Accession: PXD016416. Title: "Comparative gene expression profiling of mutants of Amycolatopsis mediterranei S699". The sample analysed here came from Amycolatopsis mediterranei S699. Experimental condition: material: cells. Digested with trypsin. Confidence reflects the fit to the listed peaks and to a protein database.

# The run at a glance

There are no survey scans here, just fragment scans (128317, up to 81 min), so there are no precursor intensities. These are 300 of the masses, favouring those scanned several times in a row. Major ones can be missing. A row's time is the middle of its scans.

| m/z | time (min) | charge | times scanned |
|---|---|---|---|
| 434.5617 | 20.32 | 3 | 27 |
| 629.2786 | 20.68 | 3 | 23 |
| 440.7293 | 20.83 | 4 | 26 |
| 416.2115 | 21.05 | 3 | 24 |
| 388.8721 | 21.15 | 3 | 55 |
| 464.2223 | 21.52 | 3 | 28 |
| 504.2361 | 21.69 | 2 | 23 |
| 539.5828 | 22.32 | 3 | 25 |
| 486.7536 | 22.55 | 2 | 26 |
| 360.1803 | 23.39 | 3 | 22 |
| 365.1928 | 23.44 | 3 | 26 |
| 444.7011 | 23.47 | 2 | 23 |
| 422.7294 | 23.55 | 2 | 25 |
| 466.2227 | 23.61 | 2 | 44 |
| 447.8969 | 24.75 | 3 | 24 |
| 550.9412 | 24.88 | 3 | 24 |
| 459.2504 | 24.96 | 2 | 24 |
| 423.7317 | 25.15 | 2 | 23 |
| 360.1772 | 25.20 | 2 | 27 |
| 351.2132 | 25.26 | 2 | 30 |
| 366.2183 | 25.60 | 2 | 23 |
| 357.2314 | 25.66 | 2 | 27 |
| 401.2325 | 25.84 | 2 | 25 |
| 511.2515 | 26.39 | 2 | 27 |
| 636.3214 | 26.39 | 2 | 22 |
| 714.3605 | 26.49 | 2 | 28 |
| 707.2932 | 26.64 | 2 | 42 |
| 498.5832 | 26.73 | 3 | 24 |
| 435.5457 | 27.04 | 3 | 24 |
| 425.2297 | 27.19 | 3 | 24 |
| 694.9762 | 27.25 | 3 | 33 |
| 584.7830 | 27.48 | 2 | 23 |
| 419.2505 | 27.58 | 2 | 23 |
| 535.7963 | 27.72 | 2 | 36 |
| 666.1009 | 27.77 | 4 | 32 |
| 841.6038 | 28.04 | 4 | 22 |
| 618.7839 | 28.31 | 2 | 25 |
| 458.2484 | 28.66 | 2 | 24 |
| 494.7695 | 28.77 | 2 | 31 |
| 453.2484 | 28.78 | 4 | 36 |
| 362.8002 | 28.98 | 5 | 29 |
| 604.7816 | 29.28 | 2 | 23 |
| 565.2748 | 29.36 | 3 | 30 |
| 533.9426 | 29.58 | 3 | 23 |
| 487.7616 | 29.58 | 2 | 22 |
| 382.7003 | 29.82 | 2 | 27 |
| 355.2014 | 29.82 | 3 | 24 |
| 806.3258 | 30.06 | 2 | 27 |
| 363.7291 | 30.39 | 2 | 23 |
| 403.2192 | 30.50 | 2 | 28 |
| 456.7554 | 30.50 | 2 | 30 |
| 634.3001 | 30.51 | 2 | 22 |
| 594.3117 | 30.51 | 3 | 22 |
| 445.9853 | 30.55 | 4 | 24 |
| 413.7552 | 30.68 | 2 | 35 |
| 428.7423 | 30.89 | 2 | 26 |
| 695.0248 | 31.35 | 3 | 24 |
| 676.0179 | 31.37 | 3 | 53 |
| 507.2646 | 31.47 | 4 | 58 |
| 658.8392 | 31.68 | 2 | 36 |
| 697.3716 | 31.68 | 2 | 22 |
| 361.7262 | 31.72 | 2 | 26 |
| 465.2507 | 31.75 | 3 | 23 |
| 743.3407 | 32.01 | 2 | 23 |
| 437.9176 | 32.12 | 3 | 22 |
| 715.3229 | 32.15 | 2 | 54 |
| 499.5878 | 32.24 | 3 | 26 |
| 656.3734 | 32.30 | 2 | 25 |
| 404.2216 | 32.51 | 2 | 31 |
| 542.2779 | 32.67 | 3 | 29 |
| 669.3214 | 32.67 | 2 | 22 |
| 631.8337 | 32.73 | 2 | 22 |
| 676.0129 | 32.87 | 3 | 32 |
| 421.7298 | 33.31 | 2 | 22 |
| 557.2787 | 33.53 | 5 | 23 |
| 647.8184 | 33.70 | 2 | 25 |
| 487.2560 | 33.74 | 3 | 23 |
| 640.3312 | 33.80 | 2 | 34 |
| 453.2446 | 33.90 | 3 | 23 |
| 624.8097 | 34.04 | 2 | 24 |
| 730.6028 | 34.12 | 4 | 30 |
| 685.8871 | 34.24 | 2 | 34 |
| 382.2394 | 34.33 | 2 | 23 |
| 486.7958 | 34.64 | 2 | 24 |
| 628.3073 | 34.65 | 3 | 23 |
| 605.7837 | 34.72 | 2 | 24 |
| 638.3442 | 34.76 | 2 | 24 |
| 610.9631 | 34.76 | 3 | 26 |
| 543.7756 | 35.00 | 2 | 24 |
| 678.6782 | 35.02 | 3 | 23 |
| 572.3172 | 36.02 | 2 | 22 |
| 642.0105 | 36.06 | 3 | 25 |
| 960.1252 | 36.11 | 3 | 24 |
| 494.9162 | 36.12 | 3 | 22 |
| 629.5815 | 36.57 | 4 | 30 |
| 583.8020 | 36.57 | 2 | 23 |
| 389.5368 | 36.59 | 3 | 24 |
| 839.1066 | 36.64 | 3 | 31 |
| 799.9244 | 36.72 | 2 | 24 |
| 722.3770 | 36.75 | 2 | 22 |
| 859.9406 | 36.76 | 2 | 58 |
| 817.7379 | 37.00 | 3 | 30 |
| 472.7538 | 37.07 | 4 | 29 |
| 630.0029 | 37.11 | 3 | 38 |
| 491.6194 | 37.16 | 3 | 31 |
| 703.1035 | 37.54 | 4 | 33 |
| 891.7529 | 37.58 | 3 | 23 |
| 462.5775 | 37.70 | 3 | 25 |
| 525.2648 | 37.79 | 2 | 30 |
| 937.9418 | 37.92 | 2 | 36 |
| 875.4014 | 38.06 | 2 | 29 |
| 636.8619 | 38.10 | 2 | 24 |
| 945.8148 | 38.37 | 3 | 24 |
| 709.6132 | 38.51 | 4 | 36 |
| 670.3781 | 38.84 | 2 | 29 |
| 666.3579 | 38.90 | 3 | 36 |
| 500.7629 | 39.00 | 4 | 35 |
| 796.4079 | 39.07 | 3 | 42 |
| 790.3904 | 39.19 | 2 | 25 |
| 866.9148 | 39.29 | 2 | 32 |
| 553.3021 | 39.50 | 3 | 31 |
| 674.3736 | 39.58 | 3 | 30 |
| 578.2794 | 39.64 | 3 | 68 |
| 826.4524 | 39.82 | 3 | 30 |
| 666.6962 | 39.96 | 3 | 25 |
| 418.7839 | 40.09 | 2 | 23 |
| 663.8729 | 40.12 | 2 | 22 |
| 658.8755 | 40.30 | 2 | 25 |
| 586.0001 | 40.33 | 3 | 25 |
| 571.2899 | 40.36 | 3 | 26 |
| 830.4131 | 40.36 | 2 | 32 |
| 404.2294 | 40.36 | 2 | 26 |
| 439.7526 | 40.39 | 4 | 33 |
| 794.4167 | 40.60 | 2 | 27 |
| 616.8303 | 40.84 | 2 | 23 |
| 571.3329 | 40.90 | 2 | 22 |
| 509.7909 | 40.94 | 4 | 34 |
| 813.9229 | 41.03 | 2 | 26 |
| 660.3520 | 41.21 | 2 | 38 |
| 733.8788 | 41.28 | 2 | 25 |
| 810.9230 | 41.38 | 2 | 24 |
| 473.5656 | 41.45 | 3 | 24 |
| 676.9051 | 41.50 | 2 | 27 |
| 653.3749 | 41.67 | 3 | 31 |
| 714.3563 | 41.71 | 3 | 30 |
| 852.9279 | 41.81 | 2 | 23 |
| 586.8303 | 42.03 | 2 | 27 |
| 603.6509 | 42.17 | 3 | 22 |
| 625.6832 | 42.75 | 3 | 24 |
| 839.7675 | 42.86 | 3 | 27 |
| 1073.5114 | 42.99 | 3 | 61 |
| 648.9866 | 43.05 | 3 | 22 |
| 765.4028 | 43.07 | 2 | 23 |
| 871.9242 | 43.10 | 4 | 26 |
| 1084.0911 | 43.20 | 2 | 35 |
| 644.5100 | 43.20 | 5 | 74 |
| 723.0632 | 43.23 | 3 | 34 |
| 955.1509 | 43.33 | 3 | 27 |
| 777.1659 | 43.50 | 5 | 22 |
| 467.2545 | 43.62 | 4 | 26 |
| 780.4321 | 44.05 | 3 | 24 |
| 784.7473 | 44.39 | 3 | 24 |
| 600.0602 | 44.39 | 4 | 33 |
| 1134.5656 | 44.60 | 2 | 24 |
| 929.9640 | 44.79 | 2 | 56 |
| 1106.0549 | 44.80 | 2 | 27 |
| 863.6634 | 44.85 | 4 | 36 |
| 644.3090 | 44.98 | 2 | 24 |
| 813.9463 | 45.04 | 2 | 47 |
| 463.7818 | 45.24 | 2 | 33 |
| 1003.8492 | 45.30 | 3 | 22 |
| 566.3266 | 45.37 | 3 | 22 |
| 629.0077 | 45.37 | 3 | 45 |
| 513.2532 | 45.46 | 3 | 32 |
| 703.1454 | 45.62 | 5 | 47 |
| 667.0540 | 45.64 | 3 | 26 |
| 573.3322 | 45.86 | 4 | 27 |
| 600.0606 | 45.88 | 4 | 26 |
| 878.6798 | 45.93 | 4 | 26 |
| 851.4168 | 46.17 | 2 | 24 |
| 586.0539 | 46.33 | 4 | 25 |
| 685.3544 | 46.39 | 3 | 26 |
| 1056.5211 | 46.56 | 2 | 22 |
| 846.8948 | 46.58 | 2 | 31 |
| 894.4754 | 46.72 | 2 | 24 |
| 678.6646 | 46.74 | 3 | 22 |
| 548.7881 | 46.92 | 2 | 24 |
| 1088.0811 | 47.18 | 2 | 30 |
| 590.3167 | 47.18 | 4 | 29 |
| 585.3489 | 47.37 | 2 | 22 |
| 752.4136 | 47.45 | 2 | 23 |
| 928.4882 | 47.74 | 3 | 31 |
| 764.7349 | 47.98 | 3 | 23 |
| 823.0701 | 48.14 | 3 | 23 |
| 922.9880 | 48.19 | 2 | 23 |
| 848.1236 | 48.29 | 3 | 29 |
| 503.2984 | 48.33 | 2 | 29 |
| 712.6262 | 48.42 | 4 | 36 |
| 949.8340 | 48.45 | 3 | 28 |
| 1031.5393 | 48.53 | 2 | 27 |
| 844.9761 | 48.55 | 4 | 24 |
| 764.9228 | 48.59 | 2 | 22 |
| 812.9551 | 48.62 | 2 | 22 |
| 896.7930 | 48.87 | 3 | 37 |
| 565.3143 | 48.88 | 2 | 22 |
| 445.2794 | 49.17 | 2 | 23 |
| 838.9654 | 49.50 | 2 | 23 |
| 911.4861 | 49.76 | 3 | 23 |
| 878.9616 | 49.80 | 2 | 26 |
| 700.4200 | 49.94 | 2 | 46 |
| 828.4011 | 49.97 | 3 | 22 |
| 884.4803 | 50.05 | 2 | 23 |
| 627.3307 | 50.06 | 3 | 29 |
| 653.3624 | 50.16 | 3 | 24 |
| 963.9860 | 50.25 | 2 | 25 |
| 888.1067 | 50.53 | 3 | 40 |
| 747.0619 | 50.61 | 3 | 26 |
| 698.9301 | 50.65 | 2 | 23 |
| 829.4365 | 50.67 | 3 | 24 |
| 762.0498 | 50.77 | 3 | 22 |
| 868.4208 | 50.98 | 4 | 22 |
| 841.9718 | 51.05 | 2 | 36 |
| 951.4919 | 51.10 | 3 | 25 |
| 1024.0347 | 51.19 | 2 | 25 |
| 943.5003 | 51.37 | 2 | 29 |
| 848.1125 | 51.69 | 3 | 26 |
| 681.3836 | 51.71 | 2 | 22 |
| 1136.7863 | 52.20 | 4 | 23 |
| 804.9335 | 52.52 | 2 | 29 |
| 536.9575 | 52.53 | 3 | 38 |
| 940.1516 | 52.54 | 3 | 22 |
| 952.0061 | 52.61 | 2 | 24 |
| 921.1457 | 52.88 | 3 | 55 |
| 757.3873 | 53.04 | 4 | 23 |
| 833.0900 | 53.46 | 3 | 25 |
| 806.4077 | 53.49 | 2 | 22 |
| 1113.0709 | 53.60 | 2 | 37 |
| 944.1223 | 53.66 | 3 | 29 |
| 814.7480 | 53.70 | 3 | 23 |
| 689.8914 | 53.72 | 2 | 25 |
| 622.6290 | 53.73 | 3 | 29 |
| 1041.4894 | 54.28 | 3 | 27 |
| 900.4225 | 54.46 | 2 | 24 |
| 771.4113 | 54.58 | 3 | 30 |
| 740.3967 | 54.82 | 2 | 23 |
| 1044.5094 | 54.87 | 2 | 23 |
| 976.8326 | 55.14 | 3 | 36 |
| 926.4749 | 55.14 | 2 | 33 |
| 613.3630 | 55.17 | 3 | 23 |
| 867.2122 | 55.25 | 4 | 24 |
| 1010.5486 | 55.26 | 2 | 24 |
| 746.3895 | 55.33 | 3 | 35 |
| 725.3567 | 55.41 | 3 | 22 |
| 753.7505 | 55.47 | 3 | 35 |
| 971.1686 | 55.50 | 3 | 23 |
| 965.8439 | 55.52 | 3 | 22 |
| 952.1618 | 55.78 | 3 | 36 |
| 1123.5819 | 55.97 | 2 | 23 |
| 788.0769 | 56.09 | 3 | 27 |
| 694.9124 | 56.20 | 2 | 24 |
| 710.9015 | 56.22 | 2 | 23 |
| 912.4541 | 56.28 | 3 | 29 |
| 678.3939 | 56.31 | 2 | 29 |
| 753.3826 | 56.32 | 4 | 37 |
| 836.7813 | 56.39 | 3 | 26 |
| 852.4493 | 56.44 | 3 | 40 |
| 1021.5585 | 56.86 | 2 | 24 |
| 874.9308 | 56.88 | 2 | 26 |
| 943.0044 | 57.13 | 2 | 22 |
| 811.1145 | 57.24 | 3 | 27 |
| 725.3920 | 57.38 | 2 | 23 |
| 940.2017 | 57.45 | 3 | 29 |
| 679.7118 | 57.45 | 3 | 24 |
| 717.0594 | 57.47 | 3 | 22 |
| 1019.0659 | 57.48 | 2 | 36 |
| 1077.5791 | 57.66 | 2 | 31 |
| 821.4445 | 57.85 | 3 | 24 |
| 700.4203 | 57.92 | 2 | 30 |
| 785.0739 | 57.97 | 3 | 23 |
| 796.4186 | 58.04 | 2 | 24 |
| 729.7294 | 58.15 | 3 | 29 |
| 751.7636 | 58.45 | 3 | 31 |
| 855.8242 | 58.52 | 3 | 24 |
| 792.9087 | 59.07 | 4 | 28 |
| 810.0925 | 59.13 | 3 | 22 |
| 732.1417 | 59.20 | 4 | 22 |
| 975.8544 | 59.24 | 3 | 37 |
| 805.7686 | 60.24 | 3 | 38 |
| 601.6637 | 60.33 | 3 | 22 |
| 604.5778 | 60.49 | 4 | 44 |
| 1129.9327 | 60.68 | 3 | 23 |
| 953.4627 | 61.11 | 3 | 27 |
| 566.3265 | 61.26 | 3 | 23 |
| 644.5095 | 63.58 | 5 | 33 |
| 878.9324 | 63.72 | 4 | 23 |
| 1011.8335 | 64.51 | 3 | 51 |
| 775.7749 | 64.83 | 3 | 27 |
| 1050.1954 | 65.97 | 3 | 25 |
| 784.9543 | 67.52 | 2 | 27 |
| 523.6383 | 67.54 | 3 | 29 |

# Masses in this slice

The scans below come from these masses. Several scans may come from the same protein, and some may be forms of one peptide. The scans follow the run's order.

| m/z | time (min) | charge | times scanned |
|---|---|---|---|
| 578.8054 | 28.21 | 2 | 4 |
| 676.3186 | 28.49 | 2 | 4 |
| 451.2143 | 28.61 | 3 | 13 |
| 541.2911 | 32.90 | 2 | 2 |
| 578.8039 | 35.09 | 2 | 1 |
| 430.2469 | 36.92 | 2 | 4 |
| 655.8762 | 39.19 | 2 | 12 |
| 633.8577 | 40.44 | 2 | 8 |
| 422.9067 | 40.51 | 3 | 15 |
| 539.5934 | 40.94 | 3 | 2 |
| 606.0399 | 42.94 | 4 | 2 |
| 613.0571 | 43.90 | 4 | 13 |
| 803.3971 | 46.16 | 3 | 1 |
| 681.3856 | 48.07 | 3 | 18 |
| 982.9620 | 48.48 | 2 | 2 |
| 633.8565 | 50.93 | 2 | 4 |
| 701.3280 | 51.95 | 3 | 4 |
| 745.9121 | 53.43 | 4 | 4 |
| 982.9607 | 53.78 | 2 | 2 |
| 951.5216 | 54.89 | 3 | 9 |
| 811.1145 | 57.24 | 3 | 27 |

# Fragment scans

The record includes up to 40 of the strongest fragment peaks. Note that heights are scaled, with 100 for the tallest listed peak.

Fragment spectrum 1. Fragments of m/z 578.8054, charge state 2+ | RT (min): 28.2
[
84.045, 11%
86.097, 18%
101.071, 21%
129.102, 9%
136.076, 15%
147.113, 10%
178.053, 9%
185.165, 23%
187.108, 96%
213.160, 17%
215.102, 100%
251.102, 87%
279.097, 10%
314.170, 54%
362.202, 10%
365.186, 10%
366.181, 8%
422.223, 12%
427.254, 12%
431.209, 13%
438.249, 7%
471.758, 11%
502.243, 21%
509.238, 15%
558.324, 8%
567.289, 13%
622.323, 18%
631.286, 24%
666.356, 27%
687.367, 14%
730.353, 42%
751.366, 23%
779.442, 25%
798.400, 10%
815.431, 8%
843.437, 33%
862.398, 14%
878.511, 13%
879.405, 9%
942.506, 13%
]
Ranking:
1. DVVLVEHM[Oxidation]AK (prob. 99%)
Labelled peaks: 84.045 is E-H2O immonium, 86.097 is L/I immonium, 129.102 is y1-H2O, 147.113 is y1, 185.165 is int VL-CO, 187.108 is a2, 213.160 is int VL, 215.102 is b2, 314.170 is b3, 365.186 is y3, 422.223 is y7++, 427.254 is b4, 438.249 is y4-CH4SO, 471.758 is y8++, 502.243 is y4, 567.289 is y5-CH4SO, 631.286 is y5, 666.356 is y6-CH4SO, 730.353 is y6, 779.442 is y7-CH4SO, 843.437 is y7, 878.511 is y8-CH4SO, 942.506 is y8
Likely co-fragmented peptide: DYQELM[Oxidation]NTK [z=2] - 279.097 is b2, 362.202 is y3, 509.238 is y4, 622.323 is y5, 751.366 is y6

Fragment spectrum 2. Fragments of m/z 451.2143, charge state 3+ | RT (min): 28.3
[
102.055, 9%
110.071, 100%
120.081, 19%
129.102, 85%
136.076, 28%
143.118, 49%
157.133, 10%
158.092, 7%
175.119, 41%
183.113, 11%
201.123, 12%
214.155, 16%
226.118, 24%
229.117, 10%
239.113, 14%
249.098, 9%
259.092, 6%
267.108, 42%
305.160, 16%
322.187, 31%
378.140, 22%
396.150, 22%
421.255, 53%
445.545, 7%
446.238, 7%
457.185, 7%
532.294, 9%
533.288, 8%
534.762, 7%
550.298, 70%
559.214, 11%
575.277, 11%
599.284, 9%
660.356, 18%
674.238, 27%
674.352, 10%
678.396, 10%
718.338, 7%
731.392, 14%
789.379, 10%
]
Ranking:
1. HEEYDKEVFR (prob. 99%)
Labelled peaks: 102.055 is E immonium, 110.071 is H immonium, 120.081 is F immonium, 136.076 is Y immonium, 158.092 is y1-NH3, 175.119 is y1, 201.123 is int EV-CO, 229.117 is int EV, 239.113 is a2, 249.098 is b2-H2O, 259.092 is int EE, 267.108 is b2, 305.160 is y2-NH3, 322.187 is y2, 378.140 is b3-H2O, 396.150 is b3, 421.255 is y3, 457.185 is b7-H2O++, 550.298 is y4, 559.214 is b4, 674.238 is b5, 678.396 is y5

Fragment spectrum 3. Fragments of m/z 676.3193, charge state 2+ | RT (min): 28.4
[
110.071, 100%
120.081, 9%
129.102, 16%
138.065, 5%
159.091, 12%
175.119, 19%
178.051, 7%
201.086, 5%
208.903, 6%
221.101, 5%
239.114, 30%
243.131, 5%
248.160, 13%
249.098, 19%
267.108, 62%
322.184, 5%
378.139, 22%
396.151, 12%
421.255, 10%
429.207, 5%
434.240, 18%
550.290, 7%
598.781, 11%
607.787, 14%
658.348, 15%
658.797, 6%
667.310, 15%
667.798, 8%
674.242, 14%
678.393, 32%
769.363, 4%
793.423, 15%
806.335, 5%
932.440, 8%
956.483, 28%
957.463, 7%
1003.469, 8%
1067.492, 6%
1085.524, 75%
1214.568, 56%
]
The same neutral mass as scan 2, in a different charge state and at about the same time. Recurring here: scan 2's b2, b3, b5, y1, y2, y3 and y5.
Ranking:
1. HEEYDKEVFR (prob. 99%)
Labelled peaks: 110.071 is H immonium, 120.081 is F immonium, 175.119 is y1, 239.114 is a2, 249.098 is b2-H2O, 267.108 is b2, 322.184 is y2, 378.139 is b3-H2O, 396.151 is b3, 421.255 is y3, 598.781 is y9-H2O++, 607.787 is y9++, 667.310 is precursor-H2O++, 667.798 is precursor-NH3++, 674.242 is b5, 678.393 is y5, 793.423 is y6, 956.483 is y7, 1085.524 is y8, 1214.568 is y9

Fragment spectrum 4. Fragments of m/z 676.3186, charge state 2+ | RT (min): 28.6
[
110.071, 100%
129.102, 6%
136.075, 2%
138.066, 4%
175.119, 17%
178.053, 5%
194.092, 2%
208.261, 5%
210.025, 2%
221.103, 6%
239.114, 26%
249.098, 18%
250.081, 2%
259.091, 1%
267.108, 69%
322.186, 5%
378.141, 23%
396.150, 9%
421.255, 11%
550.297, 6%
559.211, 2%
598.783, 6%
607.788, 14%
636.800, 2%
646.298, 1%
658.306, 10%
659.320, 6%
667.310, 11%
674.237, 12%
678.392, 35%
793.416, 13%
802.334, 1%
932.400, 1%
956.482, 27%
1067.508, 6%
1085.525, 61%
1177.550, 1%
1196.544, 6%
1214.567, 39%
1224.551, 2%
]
Same precursor as scan 3 and at about the same time. The peaks in common include scan 3's y2, y3, y5, y6, y7, y8, y9 and y9++.
Ranking:
1. HEEYDKEVFR (prob. 99%)
Labelled peaks: 110.071 is H immonium, 136.075 is Y immonium, 175.119 is y1, 239.114 is a2, 249.098 is b2-H2O, 259.091 is int EE, 267.108 is b2, 322.186 is y2, 378.141 is b3-H2O, 396.150 is b3, 421.255 is y3, 550.297 is y4, 559.211 is b4, 598.783 is y9-H2O++, 607.788 is y9++, 667.310 is precursor-H2O++, 674.237 is b5, 678.392 is y5, 793.416 is y6, 802.334 is b6, 956.482 is y7, 1067.508 is y8-H2O, 1085.525 is y8, 1214.567 is y9

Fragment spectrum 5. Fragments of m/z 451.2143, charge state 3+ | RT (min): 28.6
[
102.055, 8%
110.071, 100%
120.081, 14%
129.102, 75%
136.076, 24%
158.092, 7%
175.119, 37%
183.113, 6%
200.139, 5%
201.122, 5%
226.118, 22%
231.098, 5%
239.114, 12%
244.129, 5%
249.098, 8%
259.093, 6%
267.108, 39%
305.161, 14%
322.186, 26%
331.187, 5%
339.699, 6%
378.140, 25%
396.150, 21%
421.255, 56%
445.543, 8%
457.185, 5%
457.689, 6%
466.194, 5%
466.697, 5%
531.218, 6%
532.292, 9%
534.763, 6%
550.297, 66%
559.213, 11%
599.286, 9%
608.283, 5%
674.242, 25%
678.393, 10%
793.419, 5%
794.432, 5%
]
The same precursor as scan 2 and at about the same time. Shared peaks include scan 2's b3, b4, b5, y1, y2, y3, y4 and y5.
Ranking:
1. HEEYDKEVFR (prob. 99%)
Labelled peaks: 102.055 is E immonium, 110.071 is H immonium, 120.081 is F immonium, 136.076 is Y immonium, 158.092 is y1-NH3, 175.119 is y1, 231.098 is int EE-CO, 239.114 is a2, 244.129 is int DK, 249.098 is b2-H2O, 259.093 is int EE, 267.108 is b2, 305.161 is y2-NH3, 322.186 is y2, 331.187 is y5-NH3++, 339.699 is y5++, 378.140 is b3-H2O, 396.150 is b3, 421.255 is y3, 457.185 is b7-H2O++, 466.194 is b7++, 466.697 is b7++ isotope, 531.218 is a4, 532.292 is y4-H2O, 550.297 is y4, 559.213 is b4, 674.242 is b5, 678.393 is y5, 793.419 is y6

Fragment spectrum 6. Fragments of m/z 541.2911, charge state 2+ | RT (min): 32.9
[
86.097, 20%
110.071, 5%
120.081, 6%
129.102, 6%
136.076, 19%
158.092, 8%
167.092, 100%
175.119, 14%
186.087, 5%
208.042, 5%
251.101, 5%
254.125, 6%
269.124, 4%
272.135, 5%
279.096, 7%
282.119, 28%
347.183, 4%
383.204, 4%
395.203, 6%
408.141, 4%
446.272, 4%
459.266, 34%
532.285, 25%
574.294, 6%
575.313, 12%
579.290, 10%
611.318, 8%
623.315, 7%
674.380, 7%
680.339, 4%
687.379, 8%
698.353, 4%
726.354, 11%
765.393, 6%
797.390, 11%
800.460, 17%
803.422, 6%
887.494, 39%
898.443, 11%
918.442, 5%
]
Ranking:
1. H[Carbamidomethyl]SLIDGINR (prob. 60%)
2. [Carbamidomethyl]-HSLIDGINR (prob. 30%)
Labelled peaks, taking the likeliest candidate: 86.097 is L/I immonium, 110.071 is H immonium, 158.092 is y1-NH3, 167.092 is a1, 175.119 is y1, 254.125 is a2, 272.135 is y2-NH3, 282.119 is b2, 395.203 is b3, 459.266 is y4, 532.285 is precursor-H2O++, 574.294 is y5, 623.315 is b5, 680.339 is b6, 687.379 is y6, 800.460 is y7, 887.494 is y8

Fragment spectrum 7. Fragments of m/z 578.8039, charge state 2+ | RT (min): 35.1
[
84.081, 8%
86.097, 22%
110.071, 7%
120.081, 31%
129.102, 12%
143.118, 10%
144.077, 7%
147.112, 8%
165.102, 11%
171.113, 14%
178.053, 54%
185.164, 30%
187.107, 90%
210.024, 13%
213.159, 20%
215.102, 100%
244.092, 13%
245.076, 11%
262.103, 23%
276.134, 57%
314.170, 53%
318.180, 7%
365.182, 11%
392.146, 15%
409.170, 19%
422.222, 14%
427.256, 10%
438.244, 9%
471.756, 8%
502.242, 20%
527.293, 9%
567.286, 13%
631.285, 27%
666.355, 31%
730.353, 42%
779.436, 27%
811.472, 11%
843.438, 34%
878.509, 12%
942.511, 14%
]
Same precursor as scan 1, but 7 min later. The peaks in common include scan 1's y3, y4, y5, y6, y7, y7++, y8 and y8++.
Ranking:
1. DVVLVEHM[Oxidation]AK (prob. 99%)
Labelled peaks: 84.081 is K-NH3 immonium, 86.097 is L/I immonium, 110.071 is H immonium, 129.102 is y1-H2O, 147.112 is y1, 185.164 is int VL-CO, 187.107 is a2, 213.159 is int VL, 215.102 is b2, 314.170 is b3, 365.182 is y3, 422.222 is y7++, 427.256 is b4, 438.244 is y4-CH4SO, 471.756 is y8++, 502.242 is y4, 567.286 is y5-CH4SO, 631.285 is y5, 666.355 is y6-CH4SO, 730.353 is y6, 779.436 is y7-CH4SO, 843.438 is y7, 878.509 is y8-CH4SO, 942.511 is y8

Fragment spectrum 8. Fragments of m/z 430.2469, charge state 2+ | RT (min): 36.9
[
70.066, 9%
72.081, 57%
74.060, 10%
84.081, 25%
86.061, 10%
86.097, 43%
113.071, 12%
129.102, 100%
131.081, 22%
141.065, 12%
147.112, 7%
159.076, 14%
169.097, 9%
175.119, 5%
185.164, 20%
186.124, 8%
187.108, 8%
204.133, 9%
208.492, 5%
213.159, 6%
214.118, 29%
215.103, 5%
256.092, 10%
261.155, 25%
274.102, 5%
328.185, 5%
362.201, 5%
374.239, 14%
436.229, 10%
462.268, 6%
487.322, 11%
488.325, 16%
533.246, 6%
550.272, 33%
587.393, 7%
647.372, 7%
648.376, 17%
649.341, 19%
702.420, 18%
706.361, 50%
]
Ranking:
1. GTDVLIGGK (prob. 99%)
Labelled peaks: 72.081 is V immonium, 74.060 is T immonium, 84.081 is K-NH3 immonium, 86.097 is L/I immonium, 129.102 is y1-H2O, 131.081 is a2, 141.065 is b2-H2O, 147.112 is y1, 159.076 is b2, 186.124 is y2-H2O, 187.108 is y2-NH3, 204.133 is y2, 256.092 is b3-H2O, 261.155 is y3, 274.102 is b3, 328.185 is int DVL, 374.239 is y4, 487.322 is y5

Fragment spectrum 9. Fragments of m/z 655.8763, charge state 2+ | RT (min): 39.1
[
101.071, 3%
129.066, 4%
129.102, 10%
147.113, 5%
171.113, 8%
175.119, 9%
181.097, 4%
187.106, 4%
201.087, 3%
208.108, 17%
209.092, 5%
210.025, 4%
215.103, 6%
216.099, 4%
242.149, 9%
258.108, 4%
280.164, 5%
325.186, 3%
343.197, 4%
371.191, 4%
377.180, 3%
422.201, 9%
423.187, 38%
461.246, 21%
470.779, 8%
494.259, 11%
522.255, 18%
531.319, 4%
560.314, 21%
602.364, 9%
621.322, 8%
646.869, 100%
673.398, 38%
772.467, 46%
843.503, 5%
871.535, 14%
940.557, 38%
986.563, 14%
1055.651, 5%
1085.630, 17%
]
Ranking:
1. IGAEPAGIAIATAR (prob. 98%)
Labelled peaks: 101.071 is int GA-CO, 129.066 is int GA, 171.113 is b2, 175.119 is y1, 201.087 is int AE, 242.149 is b3, 258.108 is int GAE, 343.197 is a4, 371.191 is b4, 470.779 is y10++, 531.319 is y5, 602.364 is y6, 646.869 is precursor-H2O++, 772.467 is y8, 843.503 is y9, 940.557 is y10
Likely co-fragmented peptide: QPVDVVLVGTQR [z=2] - 325.186 is b3, 461.246 is y4, 560.314 is y5, 673.398 is y6, 871.535 is y8, 986.563 is y9, 1085.630 is y10

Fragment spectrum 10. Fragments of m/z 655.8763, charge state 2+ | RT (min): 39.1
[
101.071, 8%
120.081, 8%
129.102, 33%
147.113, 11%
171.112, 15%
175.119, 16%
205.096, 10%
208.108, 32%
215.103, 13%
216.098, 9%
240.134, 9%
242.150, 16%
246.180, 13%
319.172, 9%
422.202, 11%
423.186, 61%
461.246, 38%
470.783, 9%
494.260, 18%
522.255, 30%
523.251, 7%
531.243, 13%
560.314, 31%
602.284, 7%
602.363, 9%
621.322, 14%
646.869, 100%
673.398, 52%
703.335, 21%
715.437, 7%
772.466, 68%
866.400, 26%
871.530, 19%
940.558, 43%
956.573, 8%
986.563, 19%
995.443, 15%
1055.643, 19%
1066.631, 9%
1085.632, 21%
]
The same precursor as scan 9 and at about the same time. Shared peaks include scan 9's b2, b3, y1, y6, y8, y10 and y10++.
Ranking:
1. IGAEPAGIAIATAR (prob. 98%)
Labelled peaks: 171.112 is b2, 175.119 is y1, 242.150 is b3, 470.783 is y10++, 602.363 is y6, 646.869 is precursor-H2O++, 772.466 is y8, 940.558 is y10
Likely co-fragmented peptide: QPVDVVLVGTQR [z=2] - 461.246 is y4, 560.314 is y5, 673.398 is y6, 871.530 is y8, 986.563 is y9, 1085.632 is y10

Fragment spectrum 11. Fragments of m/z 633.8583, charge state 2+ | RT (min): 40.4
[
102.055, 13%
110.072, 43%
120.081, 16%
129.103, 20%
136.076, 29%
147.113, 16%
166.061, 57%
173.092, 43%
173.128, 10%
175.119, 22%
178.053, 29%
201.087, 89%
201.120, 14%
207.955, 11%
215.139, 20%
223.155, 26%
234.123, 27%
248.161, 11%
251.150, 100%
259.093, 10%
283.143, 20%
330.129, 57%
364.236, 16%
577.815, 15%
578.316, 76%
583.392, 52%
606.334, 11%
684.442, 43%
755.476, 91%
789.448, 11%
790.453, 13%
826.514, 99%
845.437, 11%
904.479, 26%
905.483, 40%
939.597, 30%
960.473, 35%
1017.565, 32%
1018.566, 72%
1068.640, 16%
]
Ranking:
1. IHLDALGGELTK (prob. 90%)
Labelled peaks: 102.055 is E immonium, 110.072 is H immonium, 129.103 is y1-H2O, 147.113 is y1, 223.155 is a2, 248.161 is y2, 251.150 is b2, 364.236 is b3

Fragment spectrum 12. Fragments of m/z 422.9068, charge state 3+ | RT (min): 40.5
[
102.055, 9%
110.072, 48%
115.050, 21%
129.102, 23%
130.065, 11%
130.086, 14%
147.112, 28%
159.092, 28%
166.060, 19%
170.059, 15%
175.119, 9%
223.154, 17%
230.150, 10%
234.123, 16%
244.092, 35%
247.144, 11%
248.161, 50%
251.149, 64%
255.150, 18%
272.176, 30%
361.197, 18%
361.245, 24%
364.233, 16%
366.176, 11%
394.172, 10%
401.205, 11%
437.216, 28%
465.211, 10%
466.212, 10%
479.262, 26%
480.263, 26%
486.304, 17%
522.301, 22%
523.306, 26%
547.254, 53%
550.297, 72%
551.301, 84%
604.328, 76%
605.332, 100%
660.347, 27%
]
Same neutral mass as scan 11, at another charge and at about the same time. The peaks in common include scan 11's b2, b3, y1 and y2.
Ranking:
1. IHLDALGGELTK (prob. 99%)
Labelled peaks: 102.055 is E immonium, 110.072 is H immonium, 129.102 is y1-H2O, 130.086 is y1-NH3, 147.112 is y1, 223.154 is a2, 230.150 is y2-H2O, 244.092 is int GGE, 248.161 is y2, 251.149 is b2, 361.245 is y3, 364.233 is b3, 366.176 is int HLD, 437.216 is int HLDA, 479.262 is b4, 522.301 is a5, 550.297 is b5, 604.328 is y6

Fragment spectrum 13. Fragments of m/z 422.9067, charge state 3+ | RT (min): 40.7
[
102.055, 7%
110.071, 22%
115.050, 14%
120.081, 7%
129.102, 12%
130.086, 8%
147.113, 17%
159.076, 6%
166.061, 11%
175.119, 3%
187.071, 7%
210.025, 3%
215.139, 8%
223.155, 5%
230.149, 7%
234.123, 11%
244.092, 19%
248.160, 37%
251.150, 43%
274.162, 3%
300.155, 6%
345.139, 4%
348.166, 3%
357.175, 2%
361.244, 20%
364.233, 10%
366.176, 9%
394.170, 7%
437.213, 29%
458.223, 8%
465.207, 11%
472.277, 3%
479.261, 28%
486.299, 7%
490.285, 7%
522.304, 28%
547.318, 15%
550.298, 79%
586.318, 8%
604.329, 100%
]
The same precursor as scan 12 and at about the same time. Shared peaks include that scan's b2, b3, b4, b5, y1, y2, y3 and y6.
Ranking:
1. IHLDALGGELTK (prob. 99%)
Labelled peaks: 102.055 is E immonium, 110.071 is H immonium, 115.050 is int GG, 129.102 is y1-H2O, 130.086 is y1-NH3, 147.113 is y1, 159.076 is int DA-CO, 187.071 is int DA, 215.139 is int LT, 223.155 is a2, 230.149 is y2-H2O, 244.092 is int GGE, 248.160 is y2, 251.150 is b2, 300.155 is int LDA, 357.175 is int DALG, 361.244 is y3, 364.233 is b3, 366.176 is int HLD, 437.213 is int HLDA, 472.277 is y4-H2O, 479.261 is b4, 490.285 is y4, 522.304 is a5, 550.298 is b5, 586.318 is y6-H2O, 604.329 is y6

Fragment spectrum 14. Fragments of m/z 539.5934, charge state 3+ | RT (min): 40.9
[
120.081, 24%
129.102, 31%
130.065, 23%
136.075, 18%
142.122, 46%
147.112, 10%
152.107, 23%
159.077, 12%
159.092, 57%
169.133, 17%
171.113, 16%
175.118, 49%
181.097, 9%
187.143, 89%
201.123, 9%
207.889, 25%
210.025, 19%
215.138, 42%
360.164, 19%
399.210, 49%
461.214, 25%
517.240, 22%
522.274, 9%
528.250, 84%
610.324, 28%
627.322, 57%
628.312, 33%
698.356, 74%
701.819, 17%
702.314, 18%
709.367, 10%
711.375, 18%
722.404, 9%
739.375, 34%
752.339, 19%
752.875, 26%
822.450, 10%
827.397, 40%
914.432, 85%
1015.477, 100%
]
Ranking:
1. LTGSGWTSEAVESHR (prob. 99%)
Labelled peaks: 159.077 is int TG, 159.092 is W immonium, 171.113 is int AV, 175.118 is y1, 187.143 is a2, 215.138 is b2, 399.210 is y3, 528.250 is y4, 627.322 is y5, 698.356 is y6, 701.819 is y13++, 702.314 is y13++ isotope, 752.339 is y14++, 827.397 is y7, 914.432 is y8, 1015.477 is y9

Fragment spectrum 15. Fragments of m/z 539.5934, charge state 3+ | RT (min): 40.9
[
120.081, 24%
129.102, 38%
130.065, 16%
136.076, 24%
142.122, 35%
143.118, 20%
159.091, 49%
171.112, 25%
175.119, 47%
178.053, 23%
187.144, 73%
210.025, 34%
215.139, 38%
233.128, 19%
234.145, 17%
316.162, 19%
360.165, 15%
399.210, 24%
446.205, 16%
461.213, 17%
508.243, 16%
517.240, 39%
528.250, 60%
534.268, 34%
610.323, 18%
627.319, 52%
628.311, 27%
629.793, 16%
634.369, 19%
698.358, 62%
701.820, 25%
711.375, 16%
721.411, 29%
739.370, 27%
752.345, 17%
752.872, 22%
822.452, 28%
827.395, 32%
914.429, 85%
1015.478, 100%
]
Same precursor as scan 14 and at about the same time. Shared peaks include scan 14's y4, y5, y6, y7, y8, y9, y13++ and y14++.
Ranking:
1. LTGSGWTSEAVESHR (prob. 99%)
Labelled peaks: 143.118 is int AV-CO, 159.091 is W immonium, 171.112 is int AV, 175.119 is y1, 187.144 is a2, 215.139 is b2, 399.210 is y3, 508.243 is y9++, 528.250 is y4, 627.319 is y5, 629.793 is y11++, 698.358 is y6, 701.820 is y13++, 752.345 is y14++, 827.395 is y7, 914.429 is y8, 1015.478 is y9

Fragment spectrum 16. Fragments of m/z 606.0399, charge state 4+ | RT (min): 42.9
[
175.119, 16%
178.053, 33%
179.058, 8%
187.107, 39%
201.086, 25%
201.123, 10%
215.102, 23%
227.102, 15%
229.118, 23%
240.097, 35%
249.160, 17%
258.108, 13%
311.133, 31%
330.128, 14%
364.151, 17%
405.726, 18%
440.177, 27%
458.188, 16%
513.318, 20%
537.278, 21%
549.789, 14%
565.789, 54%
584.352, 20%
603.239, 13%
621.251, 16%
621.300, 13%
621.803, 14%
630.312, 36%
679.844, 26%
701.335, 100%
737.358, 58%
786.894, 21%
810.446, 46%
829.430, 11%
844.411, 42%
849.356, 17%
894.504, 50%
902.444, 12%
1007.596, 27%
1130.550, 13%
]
Ranking:
1. EQAEYIDVDVEGPFKPEHYR (prob. 99%)
Labelled peaks: 175.119 is y1, 187.107 is int DV-CO, 201.086 is int AE, 201.123 is int ID-CO, 215.102 is int DV, 227.102 is int PE, 229.118 is int ID, 240.097 is b2-H2O, 258.108 is b2, 311.133 is b3-H2O, 330.128 is int DVD, 364.151 is int AEY, 440.177 is b4-H2O, 458.188 is b4, 537.278 is y8++, 565.789 is y9++, 603.239 is b5-H2O, 621.251 is b5, 621.300 is y10-H2O++, 621.803 is y10-NH3++, 630.312 is y10++, 679.844 is y11++, 701.335 is y5, 737.358 is y12++, 786.894 is y13++, 829.430 is y6, 844.411 is y14++, 849.356 is b7

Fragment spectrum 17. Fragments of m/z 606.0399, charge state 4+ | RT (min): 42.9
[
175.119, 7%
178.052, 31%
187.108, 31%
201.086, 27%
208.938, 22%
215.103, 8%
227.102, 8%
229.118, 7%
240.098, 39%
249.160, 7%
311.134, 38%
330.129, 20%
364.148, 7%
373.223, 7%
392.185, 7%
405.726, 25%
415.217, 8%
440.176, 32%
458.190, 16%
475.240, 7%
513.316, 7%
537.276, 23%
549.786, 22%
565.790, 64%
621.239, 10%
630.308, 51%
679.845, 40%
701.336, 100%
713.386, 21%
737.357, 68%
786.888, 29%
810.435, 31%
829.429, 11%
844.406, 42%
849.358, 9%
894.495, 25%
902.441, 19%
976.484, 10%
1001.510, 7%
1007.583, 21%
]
The same precursor as scan 16 and at about the same time. The peaks in common include scan 16's y6, y8++, y9++, y10++, y11++, y12++, y13++ and y14++.
Ranking:
1. EQAEYIDVDVEGPFKPEHYR (prob. 99%)
Labelled peaks: 175.119 is y1, 187.108 is int DV-CO, 201.086 is int AE, 215.103 is int DV, 227.102 is int PE, 229.118 is int ID, 240.098 is b2-H2O, 311.134 is b3-H2O, 330.129 is int DVD, 364.148 is int AEY, 373.223 is int PFK, 415.217 is y6++, 440.176 is b4-H2O, 458.190 is b4, 475.240 is y3, 537.276 is y8++, 565.790 is y9++, 630.308 is y10++, 679.845 is y11++, 701.336 is y5, 737.357 is y12++, 786.888 is y13++, 829.429 is y6, 844.406 is y14++, 849.358 is b7, 976.484 is y7

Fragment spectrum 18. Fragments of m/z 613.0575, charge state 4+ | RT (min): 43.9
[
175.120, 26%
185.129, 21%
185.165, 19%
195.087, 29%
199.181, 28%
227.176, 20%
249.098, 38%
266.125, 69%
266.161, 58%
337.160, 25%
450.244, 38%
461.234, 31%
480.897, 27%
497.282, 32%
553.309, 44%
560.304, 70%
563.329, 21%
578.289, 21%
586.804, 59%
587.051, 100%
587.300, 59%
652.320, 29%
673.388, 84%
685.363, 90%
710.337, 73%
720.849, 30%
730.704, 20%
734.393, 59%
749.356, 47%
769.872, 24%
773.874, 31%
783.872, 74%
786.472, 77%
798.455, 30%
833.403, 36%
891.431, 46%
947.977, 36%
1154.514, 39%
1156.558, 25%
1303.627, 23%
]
Ranking:
1. HQAILGNIGHFDNELDM[Carbamidomethyl]AGLAR (prob. 20%)
2. HQAILGNIGHFDNELD[Carbamidomethyl]MAGLAR (prob. 15%)
Labelled peaks, taking the likeliest candidate: 175.120 is y1, 249.098 is b2-NH3, 266.125 is b2, 337.160 is b3, 450.244 is b4, 563.329 is b5, 652.320 is b12++, 734.393 is b7, 773.874 is b14++, 1156.558 is y21++

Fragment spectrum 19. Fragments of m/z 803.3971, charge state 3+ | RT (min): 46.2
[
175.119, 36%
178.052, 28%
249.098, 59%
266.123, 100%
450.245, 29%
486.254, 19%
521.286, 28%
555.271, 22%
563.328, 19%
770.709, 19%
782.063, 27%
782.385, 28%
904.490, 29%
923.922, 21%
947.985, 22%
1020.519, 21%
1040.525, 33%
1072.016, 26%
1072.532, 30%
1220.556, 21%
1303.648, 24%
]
Ranking:
1. HQAILGNIGHFDNELDM[Oxidation]AGLAR (prob. 90%)
Labelled peaks: 175.119 is y1, 249.098 is b2-NH3, 266.123 is b2, 450.245 is b4, 521.286 is b10++, 563.328 is b5, 782.063 is precursor-CH4SO+++, 904.490 is b9, 1072.016 is y20++, 1220.556 is y11, 1303.648 is b12

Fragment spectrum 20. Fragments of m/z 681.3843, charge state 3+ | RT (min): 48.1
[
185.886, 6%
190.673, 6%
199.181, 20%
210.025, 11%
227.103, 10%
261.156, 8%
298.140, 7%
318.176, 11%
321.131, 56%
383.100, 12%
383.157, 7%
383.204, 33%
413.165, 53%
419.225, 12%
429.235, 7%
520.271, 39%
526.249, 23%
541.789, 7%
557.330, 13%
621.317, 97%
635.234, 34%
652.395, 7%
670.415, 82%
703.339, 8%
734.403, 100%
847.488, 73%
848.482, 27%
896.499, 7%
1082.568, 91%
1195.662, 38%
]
Ranking:
1. KLESVLPEADIIITTTGNK (prob. 99%)
Labelled peaks: 227.103 is int PE, 261.156 is y2, 298.140 is int PEA, 318.176 is y3, 413.165 is int PEAD, 419.225 is y4, 429.235 is int LESV, 520.271 is y5, 526.249 is int PEADI, 541.789 is b10++, 557.330 is b5, 621.317 is y6, 652.395 is b6-H2O, 670.415 is b6, 734.403 is y7, 847.488 is y8, 896.499 is b8, 1082.568 is b10, 1195.662 is b11

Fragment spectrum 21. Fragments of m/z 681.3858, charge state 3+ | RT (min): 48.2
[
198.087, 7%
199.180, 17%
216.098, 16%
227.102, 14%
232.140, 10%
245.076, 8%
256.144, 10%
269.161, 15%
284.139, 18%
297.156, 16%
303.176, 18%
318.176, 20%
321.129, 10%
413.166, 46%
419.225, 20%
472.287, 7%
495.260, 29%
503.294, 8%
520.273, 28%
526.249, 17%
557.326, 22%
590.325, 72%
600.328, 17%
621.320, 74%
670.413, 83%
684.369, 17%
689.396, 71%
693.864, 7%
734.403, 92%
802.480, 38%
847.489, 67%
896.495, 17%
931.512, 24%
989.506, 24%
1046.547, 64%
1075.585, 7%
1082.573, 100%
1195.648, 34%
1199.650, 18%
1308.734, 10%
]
Same precursor as scan 20 and at about the same time. The peaks in common include that scan's b10, b11, y3, y4, y5, y6, y7 and y8.
Ranking:
1. KLESVLPEADIIITTTGNK (prob. 99%)
Labelled peaks: 227.102 is int PE, 318.176 is y3, 413.166 is int PEAD, 419.225 is y4, 520.273 is y5, 526.249 is int PEADI, 557.326 is b5, 621.320 is y6, 670.413 is b6, 734.403 is y7, 847.489 is y8, 896.495 is b8, 1075.585 is y10, 1082.573 is b10, 1195.648 is b11, 1308.734 is b12

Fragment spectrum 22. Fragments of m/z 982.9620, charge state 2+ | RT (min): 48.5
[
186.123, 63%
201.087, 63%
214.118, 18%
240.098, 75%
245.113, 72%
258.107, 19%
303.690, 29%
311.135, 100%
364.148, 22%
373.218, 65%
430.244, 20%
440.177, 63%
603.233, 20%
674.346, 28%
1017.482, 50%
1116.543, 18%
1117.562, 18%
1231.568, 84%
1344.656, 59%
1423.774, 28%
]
Ranking:
1. EQAEYIDVDVEGPFKPE (prob. 90%)
Labelled peaks: 201.087 is int AE, 240.098 is b2-H2O, 245.113 is y2, 258.107 is b2, 311.135 is b3-H2O, 364.148 is int AEY, 373.218 is int PFK, 430.244 is int GPFK, 440.177 is b4-H2O, 603.233 is b5-H2O, 674.346 is y6, 1017.482 is y9, 1116.543 is y10, 1231.568 is y11, 1344.656 is y12

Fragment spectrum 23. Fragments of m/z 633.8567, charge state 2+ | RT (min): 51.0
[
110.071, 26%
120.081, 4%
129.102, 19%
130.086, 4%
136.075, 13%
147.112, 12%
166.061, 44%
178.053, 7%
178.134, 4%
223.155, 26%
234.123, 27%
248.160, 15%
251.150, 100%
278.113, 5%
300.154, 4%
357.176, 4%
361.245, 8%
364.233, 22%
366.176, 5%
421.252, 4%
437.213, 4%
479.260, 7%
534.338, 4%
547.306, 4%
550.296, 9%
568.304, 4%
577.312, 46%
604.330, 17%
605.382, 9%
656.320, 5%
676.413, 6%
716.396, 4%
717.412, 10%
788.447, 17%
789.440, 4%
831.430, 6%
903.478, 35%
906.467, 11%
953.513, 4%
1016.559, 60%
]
The same neutral mass as scan 12, in a different charge state, but 10 min later. Recurring here: that scan's b2, b3, b4, b5, y1, y2, y3 and y6.
Ranking:
1. IHLDALGGELTK (prob. 99%)
Labelled peaks: 110.071 is H immonium, 129.102 is y1-H2O, 130.086 is y1-NH3, 147.112 is y1, 223.155 is a2, 248.160 is y2, 251.150 is b2, 300.154 is int LDA, 357.176 is int DALG, 361.245 is y3, 364.233 is b3, 366.176 is int HLD, 437.213 is int HLDA, 479.260 is b4, 547.306 is y5, 550.296 is b5, 568.304 is y11-H2O++, 577.312 is y11++, 604.330 is y6, 717.412 is y7, 788.447 is y8, 903.478 is y9, 906.467 is b9, 1016.559 is y10

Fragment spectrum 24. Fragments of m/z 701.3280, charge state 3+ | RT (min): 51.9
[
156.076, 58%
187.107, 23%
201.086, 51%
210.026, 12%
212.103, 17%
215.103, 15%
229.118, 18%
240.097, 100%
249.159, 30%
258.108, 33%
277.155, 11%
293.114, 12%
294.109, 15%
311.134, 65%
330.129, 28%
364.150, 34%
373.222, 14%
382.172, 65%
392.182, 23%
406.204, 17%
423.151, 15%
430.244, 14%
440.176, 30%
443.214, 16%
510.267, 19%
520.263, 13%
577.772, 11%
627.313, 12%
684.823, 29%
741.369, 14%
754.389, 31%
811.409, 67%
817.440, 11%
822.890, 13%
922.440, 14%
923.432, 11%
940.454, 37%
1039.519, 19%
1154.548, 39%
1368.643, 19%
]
Compared with scan 22, this peptide measures about 137.05 Da heavier. Shared peaks include that scan's b2. Moved by the same mass: that scan's y2 to 382.172 (y3 here), y6 to 811.409 (y7 here), y9 to 1154.548 (y10 here), y11 to 1368.643 (y12 here).
Ranking:
1. EQAEYIDVDVEGPFKPEH (prob. 99%)
Labelled peaks: 156.076 is y1, 187.107 is int DV-CO, 201.086 is int AE, 215.103 is int DV, 229.118 is int ID, 240.097 is b2-H2O, 249.159 is int YI-CO, 258.108 is b2, 277.155 is int YI, 293.114 is int EY, 311.134 is b3-H2O, 330.129 is int DVD, 364.150 is int AEY, 373.222 is int PFK, 382.172 is y3, 392.182 is int YID, 406.204 is y7++, 430.244 is int GPFK, 440.176 is b4-H2O, 443.214 is int IDVD, 510.267 is y4, 520.263 is y9++, 577.772 is y10++, 627.313 is y11++, 684.823 is y12++, 741.369 is y13++, 754.389 is y6, 811.409 is y7, 822.890 is y14++, 922.440 is y8-H2O, 923.432 is y8-NH3, 940.454 is y8, 1039.519 is y9, 1154.548 is y10, 1368.643 is y12

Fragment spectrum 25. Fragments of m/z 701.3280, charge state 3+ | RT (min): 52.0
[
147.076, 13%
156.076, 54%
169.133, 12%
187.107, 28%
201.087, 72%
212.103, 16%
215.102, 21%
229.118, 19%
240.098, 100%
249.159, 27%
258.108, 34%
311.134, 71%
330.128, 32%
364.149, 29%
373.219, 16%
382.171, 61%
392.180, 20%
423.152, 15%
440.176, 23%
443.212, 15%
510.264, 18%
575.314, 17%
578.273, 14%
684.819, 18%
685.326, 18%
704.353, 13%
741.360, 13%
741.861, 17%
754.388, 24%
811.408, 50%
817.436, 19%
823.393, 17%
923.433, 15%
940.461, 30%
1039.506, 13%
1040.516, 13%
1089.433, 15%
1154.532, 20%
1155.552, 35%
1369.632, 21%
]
The same precursor as scan 24 and at about the same time. Recurring here: that scan's y4, y6, y7, y8, y9, y10, y12++ and y13++.
Ranking:
1. EQAEYIDVDVEGPFKPEH (prob. 99%)
Labelled peaks: 156.076 is y1, 187.107 is int DV-CO, 201.087 is int AE, 215.102 is int DV, 229.118 is int ID, 240.098 is b2-H2O, 258.108 is b2, 311.134 is b3-H2O, 330.128 is int DVD, 364.149 is int AEY, 373.219 is int PFK, 382.171 is y3, 392.180 is int YID, 440.176 is b4-H2O, 443.212 is int IDVD, 510.264 is y4, 684.819 is y12++, 685.326 is y12++ isotope, 741.360 is y13++, 741.861 is y13++ isotope, 754.388 is y6, 811.408 is y7, 923.433 is y8-NH3, 940.461 is y8, 1039.506 is y9, 1040.516 is y9 isotope, 1154.532 is y10

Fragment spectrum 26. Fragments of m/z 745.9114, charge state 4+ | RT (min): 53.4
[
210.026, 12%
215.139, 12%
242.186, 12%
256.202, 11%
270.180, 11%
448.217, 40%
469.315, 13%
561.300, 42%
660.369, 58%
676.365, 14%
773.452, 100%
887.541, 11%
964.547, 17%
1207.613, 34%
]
Ranking:
1. KINIKPQVDEWIFPNGNTIIVLSEGR (prob. 90%)
Labelled peaks: 215.139 is int TI, 242.186 is b2, 448.217 is y4, 469.315 is b4, 561.300 is y5, 660.369 is y6, 676.365 is b11++, 773.452 is y7

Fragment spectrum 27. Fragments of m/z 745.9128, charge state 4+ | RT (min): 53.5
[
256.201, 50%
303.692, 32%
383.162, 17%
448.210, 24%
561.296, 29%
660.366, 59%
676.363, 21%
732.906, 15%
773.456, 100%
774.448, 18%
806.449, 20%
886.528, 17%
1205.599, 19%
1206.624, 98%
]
The same precursor as scan 26 and at about the same time. Recurring here: scan 26's b11++, y4, y5, y6 and y7.
Ranking:
1. KINIKPQVDEWIFPNGNTIIVLSEGR (prob. 90%)
Labelled peaks: 383.162 is int PNGN, 448.210 is y4, 561.296 is y5, 660.366 is y6, 676.363 is b11++, 732.906 is b12++, 773.456 is y7, 806.449 is b13++, 886.528 is y8

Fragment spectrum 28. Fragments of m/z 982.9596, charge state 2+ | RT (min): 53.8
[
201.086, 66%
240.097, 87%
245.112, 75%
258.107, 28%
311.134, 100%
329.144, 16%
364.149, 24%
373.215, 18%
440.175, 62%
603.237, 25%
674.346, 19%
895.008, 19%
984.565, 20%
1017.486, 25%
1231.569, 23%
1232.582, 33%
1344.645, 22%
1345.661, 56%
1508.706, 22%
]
Same precursor as scan 22, but 5 min later. Recurring here: that scan's b2, y2, y6, y9, y11 and y12.
Ranking:
1. EQAEYIDVDVEGPFKPE (prob. 99%)
Labelled peaks: 201.086 is int AE, 240.097 is b2-H2O, 245.112 is y2, 258.107 is b2, 311.134 is b3-H2O, 329.144 is b3, 364.149 is int AEY, 440.175 is b4-H2O, 603.237 is b5-H2O, 674.346 is y6, 1017.486 is y9, 1231.569 is y11, 1232.582 is y11 isotope, 1344.645 is y12

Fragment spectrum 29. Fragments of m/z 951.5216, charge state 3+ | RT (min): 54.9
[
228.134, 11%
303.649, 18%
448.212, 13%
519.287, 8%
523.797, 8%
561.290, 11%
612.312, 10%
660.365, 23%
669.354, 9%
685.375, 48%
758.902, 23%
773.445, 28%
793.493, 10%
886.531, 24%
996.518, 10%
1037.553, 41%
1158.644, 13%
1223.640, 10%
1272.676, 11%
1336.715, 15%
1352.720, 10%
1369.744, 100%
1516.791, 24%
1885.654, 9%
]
Against scan 26, this peptide measures about 128.07 Da lighter. Shared peaks include scan 26's y4, y5, y6 and y7.
Ranking:
1. INIKPQVDEWIFPNGNTIIVLSEGR (prob. 90%)
Labelled peaks: 228.134 is b2, 448.212 is y4, 519.287 is b9++, 561.290 is y5, 612.312 is b10++, 660.365 is y6, 685.375 is y13++, 758.902 is y14++, 773.445 is y7, 793.493 is b7, 886.531 is y8, 1037.553 is b9, 1158.644 is y11, 1223.640 is b10, 1272.676 is y12, 1336.715 is b11, 1352.720 is y13-NH3, 1369.744 is y13, 1516.791 is y14

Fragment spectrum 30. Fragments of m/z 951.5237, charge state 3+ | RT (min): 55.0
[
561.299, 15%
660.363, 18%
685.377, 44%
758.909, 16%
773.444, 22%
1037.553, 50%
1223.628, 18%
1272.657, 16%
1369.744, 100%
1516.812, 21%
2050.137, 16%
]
The same precursor as scan 29 and at about the same time. Recurring here: scan 29's b10, y5, y6, y7, y13, y13++, y14 and y14++.
Ranking:
1. INIKPQVDEWIFPNGNTIIVLSEGR (prob. 90%)
Labelled peaks: 561.299 is y5, 660.363 is y6, 685.377 is y13++, 758.909 is y14++, 773.444 is y7, 1037.553 is b9, 1223.628 is b10, 1369.744 is y13, 1516.812 is y14

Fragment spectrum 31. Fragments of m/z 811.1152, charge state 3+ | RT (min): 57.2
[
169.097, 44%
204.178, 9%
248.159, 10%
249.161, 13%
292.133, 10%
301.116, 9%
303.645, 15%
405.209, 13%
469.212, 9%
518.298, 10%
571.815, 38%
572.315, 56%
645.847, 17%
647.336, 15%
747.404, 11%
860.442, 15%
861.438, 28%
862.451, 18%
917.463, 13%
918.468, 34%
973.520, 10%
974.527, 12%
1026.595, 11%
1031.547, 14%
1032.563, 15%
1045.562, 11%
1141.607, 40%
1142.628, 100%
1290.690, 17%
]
Ranking:
1. LYQLAAAGELLFPAINVNDAVTK (prob. 90%)
Labelled peaks: 248.159 is y2, 249.161 is a2, 405.209 is b3, 518.298 is b4, 572.315 is b5-NH3, 647.336 is y6, 860.442 is y8, 917.463 is b9, 973.520 is y9, 974.527 is y9 isotope, 1141.607 is y11, 1290.690 is b12

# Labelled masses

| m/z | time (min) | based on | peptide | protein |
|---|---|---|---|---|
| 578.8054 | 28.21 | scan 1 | DVVLVEHM[Oxidation]AK | ahcY |
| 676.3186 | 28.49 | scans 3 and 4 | HEEYDKEVFR | ahcY |
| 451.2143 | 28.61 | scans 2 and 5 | HEEYDKEVFR | ahcY |
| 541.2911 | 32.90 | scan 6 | H[Carbamidomethyl]SLIDGINR (site uncertain) | ahcY |
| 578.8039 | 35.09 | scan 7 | DVVLVEHM[Oxidation]AK | ahcY |
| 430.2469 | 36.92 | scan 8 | GTDVLIGGK | ahcY |
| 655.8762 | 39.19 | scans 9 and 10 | IGAEPAGIAIATAR | Uncharacterized protein (A0A9R0NUN6) |
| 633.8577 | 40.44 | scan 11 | IHLDALGGELTK | ahcY |
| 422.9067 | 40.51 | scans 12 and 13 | IHLDALGGELTK | ahcY |
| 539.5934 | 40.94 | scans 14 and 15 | LTGSGWTSEAVESHR | Uncharacterized protein (A0A9R0NUN6) |
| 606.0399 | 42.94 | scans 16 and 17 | EQAEYIDVDVEGPFKPEHYR | ahcY |
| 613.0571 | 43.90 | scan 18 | HQAILGNIGHFDNELDM[Carbamidomethyl]AGLAR (only a guess) | ahcY, if the peptide is right |
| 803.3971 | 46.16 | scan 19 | HQAILGNIGHFDNELDM[Oxidation]AGLAR | ahcY |
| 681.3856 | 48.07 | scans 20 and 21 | KLESVLPEADIIITTTGNK | ahcY |
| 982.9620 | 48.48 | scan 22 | EQAEYIDVDVEGPFKPE | ahcY |
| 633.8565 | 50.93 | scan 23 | IHLDALGGELTK | ahcY |
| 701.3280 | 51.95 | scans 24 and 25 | EQAEYIDVDVEGPFKPEH | ahcY |
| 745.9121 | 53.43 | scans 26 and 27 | KINIKPQVDEWIFPNGNTIIVLSEGR | ahcY |
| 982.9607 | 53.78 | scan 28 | EQAEYIDVDVEGPFKPE | ahcY |
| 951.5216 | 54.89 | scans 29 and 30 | INIKPQVDEWIFPNGNTIIVLSEGR | ahcY |
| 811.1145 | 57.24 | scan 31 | LYQLAAAGELLFPAINVNDAVTK | ahcY |

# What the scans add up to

- Scans 1, 2, 3, 4, 5, 6, 7, 8, 11, 12, 13, 16, 17, 19, 20, 21, 22, 23, 24, 25, 26, 27, 28, 29, 30 and 31: 13 peptides of Adenosylhomocysteinase (ahcY, A0A9R0UD78). These scans cover residues 221-243, 254-271, 318-346, 349-370, 376-401, 434-443, 455-466 and 470-489 of its 490 residues. Scan 18 may belong here too.
- Scans 9, 10, 14 and 15: 2 peptides of Uncharacterized protein (RAM_12390, A0A9R0NUN6). These scans cover residues 21-49 of its 159 residues.